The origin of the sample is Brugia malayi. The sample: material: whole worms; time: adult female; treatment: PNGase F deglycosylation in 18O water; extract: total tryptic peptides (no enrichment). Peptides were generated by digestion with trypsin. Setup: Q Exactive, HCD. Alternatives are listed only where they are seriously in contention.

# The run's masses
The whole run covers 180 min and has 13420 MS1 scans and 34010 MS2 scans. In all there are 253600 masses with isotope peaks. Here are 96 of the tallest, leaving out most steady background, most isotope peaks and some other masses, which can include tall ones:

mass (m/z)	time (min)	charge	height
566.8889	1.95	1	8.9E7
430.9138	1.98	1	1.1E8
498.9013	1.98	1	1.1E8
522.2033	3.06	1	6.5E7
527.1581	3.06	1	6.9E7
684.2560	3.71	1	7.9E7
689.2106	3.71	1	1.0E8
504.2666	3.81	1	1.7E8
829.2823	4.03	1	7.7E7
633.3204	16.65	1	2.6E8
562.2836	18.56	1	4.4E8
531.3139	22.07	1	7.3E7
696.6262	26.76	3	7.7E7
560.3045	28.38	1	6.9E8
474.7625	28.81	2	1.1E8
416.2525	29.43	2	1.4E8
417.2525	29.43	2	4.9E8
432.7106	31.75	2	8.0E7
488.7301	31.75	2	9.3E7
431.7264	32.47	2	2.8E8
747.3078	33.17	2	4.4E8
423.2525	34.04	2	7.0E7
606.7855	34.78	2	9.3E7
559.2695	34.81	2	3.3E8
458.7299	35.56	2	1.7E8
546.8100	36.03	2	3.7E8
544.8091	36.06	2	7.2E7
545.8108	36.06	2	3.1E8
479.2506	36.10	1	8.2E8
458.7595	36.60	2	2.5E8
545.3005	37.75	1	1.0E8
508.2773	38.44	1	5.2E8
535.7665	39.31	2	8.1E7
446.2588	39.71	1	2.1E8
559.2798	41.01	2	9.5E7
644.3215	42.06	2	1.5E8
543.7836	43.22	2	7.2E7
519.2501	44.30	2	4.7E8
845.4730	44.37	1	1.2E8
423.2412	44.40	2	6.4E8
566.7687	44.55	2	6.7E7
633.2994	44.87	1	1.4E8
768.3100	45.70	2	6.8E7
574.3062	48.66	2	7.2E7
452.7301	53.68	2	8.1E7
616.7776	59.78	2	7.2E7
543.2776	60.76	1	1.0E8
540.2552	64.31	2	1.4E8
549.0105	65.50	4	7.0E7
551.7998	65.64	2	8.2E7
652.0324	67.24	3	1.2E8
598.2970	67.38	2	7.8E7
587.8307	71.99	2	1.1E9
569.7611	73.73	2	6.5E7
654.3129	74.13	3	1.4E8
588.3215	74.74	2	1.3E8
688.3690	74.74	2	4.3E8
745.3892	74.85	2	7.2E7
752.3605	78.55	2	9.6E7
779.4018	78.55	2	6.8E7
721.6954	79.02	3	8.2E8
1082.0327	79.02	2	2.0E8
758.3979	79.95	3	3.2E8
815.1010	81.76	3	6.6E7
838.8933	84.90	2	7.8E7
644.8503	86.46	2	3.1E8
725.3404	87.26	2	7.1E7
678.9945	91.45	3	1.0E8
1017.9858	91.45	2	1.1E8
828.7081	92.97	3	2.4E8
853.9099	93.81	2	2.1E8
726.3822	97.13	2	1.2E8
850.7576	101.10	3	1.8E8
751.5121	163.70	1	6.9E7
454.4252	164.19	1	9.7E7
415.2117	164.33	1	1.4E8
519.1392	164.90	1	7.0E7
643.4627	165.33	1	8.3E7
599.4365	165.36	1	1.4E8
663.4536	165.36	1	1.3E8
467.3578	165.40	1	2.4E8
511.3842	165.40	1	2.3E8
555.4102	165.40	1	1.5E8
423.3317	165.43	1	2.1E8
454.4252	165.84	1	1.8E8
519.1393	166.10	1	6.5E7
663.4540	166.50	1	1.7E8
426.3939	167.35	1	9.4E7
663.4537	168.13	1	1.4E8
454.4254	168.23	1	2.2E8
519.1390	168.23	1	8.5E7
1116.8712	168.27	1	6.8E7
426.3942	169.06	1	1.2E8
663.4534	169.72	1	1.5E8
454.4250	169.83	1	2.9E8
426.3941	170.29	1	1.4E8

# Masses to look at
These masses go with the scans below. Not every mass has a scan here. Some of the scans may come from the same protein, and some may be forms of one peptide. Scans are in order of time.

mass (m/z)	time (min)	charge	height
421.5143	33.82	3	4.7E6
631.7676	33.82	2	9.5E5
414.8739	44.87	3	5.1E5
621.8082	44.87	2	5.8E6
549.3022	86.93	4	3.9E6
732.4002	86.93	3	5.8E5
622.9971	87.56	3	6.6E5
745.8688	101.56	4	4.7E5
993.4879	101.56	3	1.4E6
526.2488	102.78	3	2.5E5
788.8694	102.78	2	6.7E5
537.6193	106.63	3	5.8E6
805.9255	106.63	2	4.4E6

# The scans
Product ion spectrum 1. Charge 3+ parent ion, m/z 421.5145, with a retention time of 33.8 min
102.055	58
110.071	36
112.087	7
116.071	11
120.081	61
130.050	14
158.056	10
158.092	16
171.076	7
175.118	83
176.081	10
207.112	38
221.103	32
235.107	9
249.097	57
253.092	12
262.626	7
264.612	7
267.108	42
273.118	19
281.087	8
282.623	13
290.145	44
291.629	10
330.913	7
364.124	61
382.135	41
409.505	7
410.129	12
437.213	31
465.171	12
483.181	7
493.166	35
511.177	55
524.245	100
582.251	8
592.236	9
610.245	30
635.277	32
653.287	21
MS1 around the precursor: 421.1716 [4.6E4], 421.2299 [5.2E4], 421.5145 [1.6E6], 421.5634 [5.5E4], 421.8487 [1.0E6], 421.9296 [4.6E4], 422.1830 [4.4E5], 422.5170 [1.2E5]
Suggested sequence: EHDEVESFDR (0.99)
Protein: Uncharacterized protein (Bm630, A0A4E9EXP0)
Identified fragments: 102.055 a_1 | 110.071 immonium H | 112.087 immonium R-NH3 | 120.081 immonium F | 158.092 y_1-NH3 | 175.118 y_1 | 207.112 int SF-CO | 235.107 int SF | 249.097 b_2-H2O | 253.092 int HD | 262.626 y_4^2 | 267.108 b_2 | 273.118 y_2-NH3 | 290.145 y_2 | 364.124 b_3-H2O | 382.135 b_3 | 437.213 y_3 | 483.181 a_4 | 493.166 b_4-H2O | 511.177 b_4 | 524.245 y_4 | 582.251 a_5 | 592.236 b_5-H2O | 610.245 b_5 | 635.277 y_5-H2O | 653.287 y_5

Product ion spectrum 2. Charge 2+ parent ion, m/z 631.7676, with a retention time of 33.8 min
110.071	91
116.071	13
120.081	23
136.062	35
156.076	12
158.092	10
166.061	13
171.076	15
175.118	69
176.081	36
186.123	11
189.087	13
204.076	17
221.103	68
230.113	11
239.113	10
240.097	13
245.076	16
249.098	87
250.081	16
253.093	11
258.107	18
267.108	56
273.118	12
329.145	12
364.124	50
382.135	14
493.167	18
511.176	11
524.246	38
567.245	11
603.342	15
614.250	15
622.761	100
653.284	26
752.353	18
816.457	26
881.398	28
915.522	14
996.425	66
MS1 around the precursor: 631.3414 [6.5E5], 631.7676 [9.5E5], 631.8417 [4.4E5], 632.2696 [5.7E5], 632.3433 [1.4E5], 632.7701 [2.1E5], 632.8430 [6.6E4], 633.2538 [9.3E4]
Same neutral mass as scan 1, in a different charge state and at about the same time. The peaks in common include that scan's b_2, b_3, b_4, y_1, y_4 and y_5.
Suggested sequence: EHDEVESFDR (0.99)
Protein: Uncharacterized protein (Bm630, A0A4E9EXP0)
Identified fragments: 110.071 immonium H | 120.081 immonium F | 158.092 y_1-NH3 | 175.118 y_1 | 239.113 a_2 | 245.076 int DE | 249.098 b_2-H2O | 253.093 int HD | 267.108 b_2 | 273.118 y_2-NH3 | 364.124 b_3-H2O | 382.135 b_3 | 493.167 b_4-H2O | 511.176 b_4 | 524.246 y_4 | 567.245 y_9^2 | 622.761 parent-H2O^2 | 653.284 y_5 | 752.353 y_6 | 881.398 y_7 | 996.425 y_8

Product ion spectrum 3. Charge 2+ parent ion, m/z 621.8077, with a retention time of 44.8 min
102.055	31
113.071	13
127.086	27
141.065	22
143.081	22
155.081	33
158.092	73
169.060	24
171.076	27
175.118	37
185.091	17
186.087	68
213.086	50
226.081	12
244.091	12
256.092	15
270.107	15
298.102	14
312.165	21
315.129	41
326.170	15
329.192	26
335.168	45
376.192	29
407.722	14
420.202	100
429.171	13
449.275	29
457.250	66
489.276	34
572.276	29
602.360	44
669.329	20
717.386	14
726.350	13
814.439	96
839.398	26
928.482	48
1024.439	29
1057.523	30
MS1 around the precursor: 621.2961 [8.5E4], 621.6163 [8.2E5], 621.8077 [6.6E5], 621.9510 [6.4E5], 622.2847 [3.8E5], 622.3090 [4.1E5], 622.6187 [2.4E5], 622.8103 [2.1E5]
Suggested sequence: NAENPDILSNR (0.99)
Protein: Uncharacterized protein (Bm630, A0A4E9EXP0)
Identified fragments: 102.055 immonium E | 158.092 a_2 | 169.060 b_2-NH3 | 175.118 y_1 | 185.091 int PD-CO | 186.087 b_2 | 213.086 int PD | 226.081 int EN-H2O | 244.091 int EN | 298.102 b_3-NH3 | 315.129 b_3 | 326.170 int PDI | 376.192 y_3 | 407.722 y_7^2 | 429.171 b_4 | 489.276 y_4 | 602.360 y_5 | 717.386 y_6 | 814.439 y_7 | 928.482 y_8 | 1057.523 y_9

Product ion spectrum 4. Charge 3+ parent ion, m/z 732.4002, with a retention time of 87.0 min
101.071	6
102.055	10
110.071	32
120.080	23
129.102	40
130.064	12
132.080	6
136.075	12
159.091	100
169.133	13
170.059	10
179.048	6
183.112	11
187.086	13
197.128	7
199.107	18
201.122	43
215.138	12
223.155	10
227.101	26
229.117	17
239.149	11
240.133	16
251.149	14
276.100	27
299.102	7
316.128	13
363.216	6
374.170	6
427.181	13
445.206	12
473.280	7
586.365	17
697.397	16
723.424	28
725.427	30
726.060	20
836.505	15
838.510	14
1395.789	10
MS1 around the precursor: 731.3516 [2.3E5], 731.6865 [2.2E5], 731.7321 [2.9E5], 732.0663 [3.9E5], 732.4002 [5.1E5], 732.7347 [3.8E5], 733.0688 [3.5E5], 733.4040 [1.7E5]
Suggested sequence: EVWEQKPEFAIIHIQGLR selected as M+2 (0.90)
Protein: Uncharacterized protein (Bm630, A0A4E9EXP0)
Identified fragments: 101.071 immonium Q | 102.055 a_1 | 110.071 immonium H | 120.080 immonium F | 159.091 immonium W | 199.107 int PE-CO | 201.122 a_2 | 223.155 int IH-CO | 227.101 int PE | 229.117 b_2 | 251.149 int IH | 316.128 int WE | 374.170 int PEF | 445.206 int PEFA | 473.280 y_4 | 586.365 y_5 | 697.397 y_12^2 | 723.424 y_6 | 836.505 y_7

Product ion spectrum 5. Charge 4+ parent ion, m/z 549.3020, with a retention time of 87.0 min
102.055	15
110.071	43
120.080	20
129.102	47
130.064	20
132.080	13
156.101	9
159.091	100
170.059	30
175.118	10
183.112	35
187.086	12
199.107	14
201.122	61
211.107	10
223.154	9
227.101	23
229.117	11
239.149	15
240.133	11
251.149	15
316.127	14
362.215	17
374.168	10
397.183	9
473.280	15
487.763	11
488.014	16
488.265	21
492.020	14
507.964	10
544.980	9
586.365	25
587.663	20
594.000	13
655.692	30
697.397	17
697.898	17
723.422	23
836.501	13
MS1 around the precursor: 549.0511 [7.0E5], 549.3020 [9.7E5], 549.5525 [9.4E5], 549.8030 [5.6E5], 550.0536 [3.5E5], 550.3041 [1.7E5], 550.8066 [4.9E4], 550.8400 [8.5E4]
Suggested sequence: EVWEQKPEFAIIHIQGLR selected as M+1 (0.90)
Protein: Uncharacterized protein (Bm630, A0A4E9EXP0)
Identified fragments: 102.055 a_1 | 110.071 immonium H | 120.080 immonium F | 159.091 immonium W | 175.118 y_1 | 199.107 int PE-CO | 201.122 a_2 | 211.107 b_2-H2O | 223.154 int IH-CO | 227.101 int PE | 229.117 b_2 | 251.149 int IH | 316.127 int WE | 362.215 y_6^2 | 374.168 int PEF | 397.183 b_3-H2O | 473.280 y_4 | 492.020 y_16^4 | 507.964 y_13^3 | 586.365 y_5 | 655.692 y_16^3 | 697.397 y_12^2 | 697.898 y_12^2 13C | 723.422 y_6 | 836.501 y_7

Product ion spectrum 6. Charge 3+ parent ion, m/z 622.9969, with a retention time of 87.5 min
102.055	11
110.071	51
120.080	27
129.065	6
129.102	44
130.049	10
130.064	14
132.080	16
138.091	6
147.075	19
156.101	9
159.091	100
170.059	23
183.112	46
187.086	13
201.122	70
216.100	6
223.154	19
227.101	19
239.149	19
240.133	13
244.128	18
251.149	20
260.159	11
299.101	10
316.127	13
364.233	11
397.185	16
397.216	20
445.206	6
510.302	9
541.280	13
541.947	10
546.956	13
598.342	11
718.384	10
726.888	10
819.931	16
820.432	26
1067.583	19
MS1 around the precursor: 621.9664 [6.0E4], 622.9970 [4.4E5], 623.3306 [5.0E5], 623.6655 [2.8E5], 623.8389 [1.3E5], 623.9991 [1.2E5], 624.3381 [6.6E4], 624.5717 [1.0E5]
Suggested sequence: EVWEQKPEFAIIHIQ (0.99)
Protein: Uncharacterized protein (Bm630, A0A4E9EXP0)
Identified fragments: 102.055 a_1 | 110.071 immonium H | 120.080 immonium F | 129.065 y_1-H2O | 130.049 y_1-NH3 | 147.075 y_1 | 159.091 immonium W | 201.122 a_2 | 223.154 int IH-CO | 227.101 int PE | 251.149 int IH | 260.159 y_2 | 316.127 int WE | 364.233 int IIH | 397.185 b_3-H2O | 397.216 y_3 | 445.206 int PEFA | 510.302 y_4 | 546.956 y_13^3 | 598.342 y_10^2 | 718.384 y_12-NH3^2 | 726.888 y_12^2 | 819.931 y_13^2 | 820.432 y_13^2 13C | 1067.583 y_9

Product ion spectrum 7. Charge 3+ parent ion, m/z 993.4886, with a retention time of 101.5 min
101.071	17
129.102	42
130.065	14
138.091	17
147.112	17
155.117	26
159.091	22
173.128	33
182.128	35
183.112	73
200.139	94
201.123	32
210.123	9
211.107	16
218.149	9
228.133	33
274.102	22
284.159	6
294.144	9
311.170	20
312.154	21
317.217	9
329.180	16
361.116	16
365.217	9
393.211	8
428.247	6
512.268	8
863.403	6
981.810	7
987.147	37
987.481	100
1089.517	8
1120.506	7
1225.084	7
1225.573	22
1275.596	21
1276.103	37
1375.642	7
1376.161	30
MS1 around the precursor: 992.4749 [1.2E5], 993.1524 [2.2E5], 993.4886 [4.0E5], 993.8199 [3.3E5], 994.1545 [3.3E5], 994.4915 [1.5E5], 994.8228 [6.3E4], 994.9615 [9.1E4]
Suggested sequence: QVTVTGDVSAVTDKDDLLQEWC[Carbamidomethyl]AEVAK selected as M+1 (0.90)
Protein: Uncharacterized protein (Bm630, A0A4E9EXP0)
Identified fragments: 101.071 a_1 | 129.102 y_1-H2O | 147.112 y_1 | 159.091 immonium W | 200.139 a_2 | 201.123 y_2-NH3 | 210.123 b_2-H2O | 211.107 b_2-NH3 | 218.149 y_2 | 228.133 b_2 | 274.102 int TGD | 311.170 b_3-H2O | 312.154 b_3-NH3 | 317.217 y_3 | 329.180 b_3 | 361.116 int C[Carbamidomethyl]AE | 428.247 b_4 | 512.268 b_5-NH3 | 863.403 y_7 | 987.147 parent-H2O^3 | 987.481 parent-NH3^3 | 1089.517 y_19^2 | 1120.506 y_9 | 1225.084 y_22^2 | 1275.596 y_23^2 | 1276.103 y_23^2 13C | 1375.642 y_25^2

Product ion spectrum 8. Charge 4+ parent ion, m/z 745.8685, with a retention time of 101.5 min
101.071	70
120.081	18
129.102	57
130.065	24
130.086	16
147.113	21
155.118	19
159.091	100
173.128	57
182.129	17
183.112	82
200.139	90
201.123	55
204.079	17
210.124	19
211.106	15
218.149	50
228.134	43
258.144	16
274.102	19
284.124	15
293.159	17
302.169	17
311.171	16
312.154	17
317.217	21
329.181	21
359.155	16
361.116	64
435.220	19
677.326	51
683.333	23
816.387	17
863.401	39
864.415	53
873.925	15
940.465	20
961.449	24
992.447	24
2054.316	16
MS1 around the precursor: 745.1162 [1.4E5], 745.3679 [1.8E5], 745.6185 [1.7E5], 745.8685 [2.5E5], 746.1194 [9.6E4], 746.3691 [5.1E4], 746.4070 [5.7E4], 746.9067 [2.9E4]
Suggested sequence: QVTVTGDVSAVTDKDDLLQEWC[Carbamidomethyl]AEVAK selected as M+3 (0.85)
Protein: Uncharacterized protein (Bm630, A0A4E9EXP0)
Identified fragments: 101.071 a_1 | 129.102 y_1-H2O | 130.086 y_1-NH3 | 147.113 y_1 | 159.091 immonium W | 200.139 a_2 | 201.123 y_2-NH3 | 210.124 b_2-H2O | 211.106 b_2-NH3 | 218.149 y_2 | 228.134 b_2 | 258.144 int VTG | 274.102 int TGD | 302.169 int TVT | 311.171 b_3-H2O | 312.154 b_3-NH3 | 317.217 y_3 | 329.181 b_3 | 359.155 int DKD | 361.116 int C[Carbamidomethyl]AE | 677.326 y_6 | 683.333 b_7-H2O | 816.387 b_16^2 | 863.401 y_7 | 864.415 b_17-NH3^2 | 940.465 b_10-H2O | 992.447 y_8

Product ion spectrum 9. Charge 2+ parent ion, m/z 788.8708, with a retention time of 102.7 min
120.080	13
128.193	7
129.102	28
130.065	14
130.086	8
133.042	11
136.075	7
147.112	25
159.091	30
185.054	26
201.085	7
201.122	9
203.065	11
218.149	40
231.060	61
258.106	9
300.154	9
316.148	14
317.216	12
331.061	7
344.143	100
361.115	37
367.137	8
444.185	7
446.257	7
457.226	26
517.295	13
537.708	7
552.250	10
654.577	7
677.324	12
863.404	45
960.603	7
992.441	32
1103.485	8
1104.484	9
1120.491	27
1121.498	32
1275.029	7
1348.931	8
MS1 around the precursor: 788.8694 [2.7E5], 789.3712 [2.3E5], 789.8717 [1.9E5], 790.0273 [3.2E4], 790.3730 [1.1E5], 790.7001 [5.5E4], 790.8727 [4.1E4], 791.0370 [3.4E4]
Suggested sequence: DDLLQEWC[Carbamidomethyl]AEVAK (0.99)
Protein: Uncharacterized protein (Bm630, A0A4E9EXP0)
Identified fragments: 129.102 y_1-H2O | 130.086 y_1-NH3 | 133.042 immonium C(cam) | 147.112 y_1 | 159.091 immonium W | 201.085 int AE | 201.122 y_2-NH3 | 203.065 a_2 | 218.149 y_2 | 231.060 b_2 | 258.106 int QE | 300.154 int AEV | 316.148 a_3 | 317.216 y_3 | 344.143 b_3 | 361.115 int C[Carbamidomethyl]AE | 444.185 int QEW | 446.257 y_4 | 457.226 b_4 | 517.295 y_5 | 677.324 y_6 | 863.404 y_7 | 992.441 y_8 | 1103.485 y_9-NH3 | 1104.484 y_9-NH3 13C

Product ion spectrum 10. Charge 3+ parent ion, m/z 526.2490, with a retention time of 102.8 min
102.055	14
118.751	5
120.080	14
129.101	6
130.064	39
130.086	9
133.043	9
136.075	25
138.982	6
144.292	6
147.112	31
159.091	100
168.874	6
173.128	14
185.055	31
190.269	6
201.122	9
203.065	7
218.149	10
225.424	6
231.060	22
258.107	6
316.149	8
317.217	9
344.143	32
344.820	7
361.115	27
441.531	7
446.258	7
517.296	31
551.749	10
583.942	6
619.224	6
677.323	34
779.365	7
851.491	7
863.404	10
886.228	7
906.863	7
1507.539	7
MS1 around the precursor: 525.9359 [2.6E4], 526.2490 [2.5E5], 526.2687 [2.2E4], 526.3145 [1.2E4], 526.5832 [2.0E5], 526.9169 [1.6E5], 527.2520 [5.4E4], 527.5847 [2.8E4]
Same neutral mass as scan 9, at another charge and at about the same time. Shared peaks include scan 9's b_3, y_1, y_2, y_3, y_4, y_5, y_6 and y_7.
Suggested sequence: DDLLQEWC[Carbamidomethyl]AEVAK (0.99)
Protein: Uncharacterized protein (Bm630, A0A4E9EXP0)
Identified fragments: 102.055 immonium E | 129.101 y_1-H2O | 130.086 y_1-NH3 | 133.043 immonium C(cam) | 147.112 y_1 | 159.091 immonium W | 201.122 y_2-NH3 | 203.065 a_2 | 218.149 y_2 | 231.060 b_2 | 258.107 int QE | 316.149 a_3 | 317.217 y_3 | 344.143 b_3 | 361.115 int C[Carbamidomethyl]AE | 446.258 y_4 | 517.296 y_5 | 551.749 y_9-H2O^2 | 677.323 y_6 | 863.404 y_7

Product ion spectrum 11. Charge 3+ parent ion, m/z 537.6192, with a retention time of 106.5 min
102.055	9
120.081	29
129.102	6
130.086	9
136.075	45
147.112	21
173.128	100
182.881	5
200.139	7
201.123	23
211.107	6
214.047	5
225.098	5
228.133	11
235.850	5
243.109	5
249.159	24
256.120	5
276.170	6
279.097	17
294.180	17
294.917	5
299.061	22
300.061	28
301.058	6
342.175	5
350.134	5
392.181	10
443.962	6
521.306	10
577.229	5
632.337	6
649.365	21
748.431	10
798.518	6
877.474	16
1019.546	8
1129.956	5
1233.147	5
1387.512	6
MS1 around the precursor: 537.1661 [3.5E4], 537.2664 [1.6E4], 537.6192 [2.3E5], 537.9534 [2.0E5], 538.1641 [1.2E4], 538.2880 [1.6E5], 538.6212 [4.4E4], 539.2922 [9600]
Suggested sequence: SILYDAAEVQNLFK (0.99)
Protein: Uncharacterized protein (Bm630, A0A4E9EXP0)
Identified fragments: 102.055 immonium E | 120.081 immonium F | 129.102 y_1-H2O | 130.086 y_1-NH3 | 136.075 immonium Y | 147.112 y_1 | 173.128 a_2 | 200.139 int VQ-CO | 201.123 b_2 | 228.133 int VQ | 243.109 int QN | 276.170 y_2-H2O | 279.097 int YD | 294.180 y_2 | 342.175 int VQN | 350.134 int YDA | 392.181 int LYD | 521.306 y_4 | 632.337 y_5-NH3 | 649.365 y_5 | 748.431 y_6 | 877.474 y_7 | 1019.546 y_9

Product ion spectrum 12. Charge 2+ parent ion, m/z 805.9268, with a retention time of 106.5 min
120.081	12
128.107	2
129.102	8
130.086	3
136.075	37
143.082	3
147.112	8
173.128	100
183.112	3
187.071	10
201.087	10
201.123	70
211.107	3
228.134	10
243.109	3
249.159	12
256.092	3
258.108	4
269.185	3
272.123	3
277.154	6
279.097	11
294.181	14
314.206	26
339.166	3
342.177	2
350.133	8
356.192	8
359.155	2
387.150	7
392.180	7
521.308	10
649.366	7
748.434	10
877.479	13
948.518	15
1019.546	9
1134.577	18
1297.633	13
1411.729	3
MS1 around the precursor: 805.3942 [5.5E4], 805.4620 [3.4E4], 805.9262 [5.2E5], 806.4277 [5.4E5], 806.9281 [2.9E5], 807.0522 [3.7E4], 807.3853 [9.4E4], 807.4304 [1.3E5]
Same neutral mass as scan 11, in a different charge state and at about the same time. Shared peaks include scan 11's b_2, y_1, y_2, y_4, y_5, y_6, y_7 and y_9.
Suggested sequence: SILYDAAEVQNLFK (0.99)
Protein: Uncharacterized protein (Bm630, A0A4E9EXP0)
Identified fragments: 120.081 immonium F | 129.102 y_1-H2O | 130.086 y_1-NH3 | 136.075 immonium Y | 143.082 int AA | 147.112 y_1 | 173.128 a_2 | 183.112 b_2-H2O | 187.071 int DA | 201.087 int AE | 201.123 b_2 | 228.134 int VQ | 243.109 int QN | 258.108 int DAA | 272.123 int AAE | 277.154 y_2-NH3 | 279.097 int YD | 294.181 y_2 | 314.206 b_3 | 342.177 int VQN | 350.133 int YDA | 356.192 int QNL | 387.150 int DAAE | 392.180 int LYD | 521.308 y_4 | 649.366 y_5 | 748.434 y_6 | 877.479 y_7 | 948.518 y_8 | 1019.546 y_9 | 1134.577 y_10 | 1297.633 y_11

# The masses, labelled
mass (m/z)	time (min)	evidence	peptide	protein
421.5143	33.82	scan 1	EHDEVESFDR	Bm630
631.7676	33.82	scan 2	EHDEVESFDR	Bm630
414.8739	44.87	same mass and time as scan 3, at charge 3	NAENPDILSNR	Bm630
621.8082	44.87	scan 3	NAENPDILSNR	Bm630
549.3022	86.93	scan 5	EVWEQKPEFAIIHIQGLR selected as M+1	Bm630
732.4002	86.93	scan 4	EVWEQKPEFAIIHIQGLR selected as M+2	Bm630
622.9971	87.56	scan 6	EVWEQKPEFAIIHIQ	Bm630
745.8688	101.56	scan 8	QVTVTGDVSAVTDKDDLLQEWC[Carbamidomethyl]AEVAK selected as M+3	Bm630
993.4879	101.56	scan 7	QVTVTGDVSAVTDKDDLLQEWC[Carbamidomethyl]AEVAK selected as M+1	Bm630
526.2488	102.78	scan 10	DDLLQEWC[Carbamidomethyl]AEVAK	Bm630
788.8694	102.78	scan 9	DDLLQEWC[Carbamidomethyl]AEVAK	Bm630
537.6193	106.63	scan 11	SILYDAAEVQNLFK	Bm630
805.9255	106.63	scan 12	SILYDAAEVQNLFK	Bm630

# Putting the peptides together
- Scans 1, 2, 3, 4, 5, 6, 7, 8, 9, 10, 11 and 12: 7 peptides of Uncharacterized protein (Bm630, A0A4E9EXP0). These scans cover residues 7-62, 66-79 and 100-109 of its 416 residues.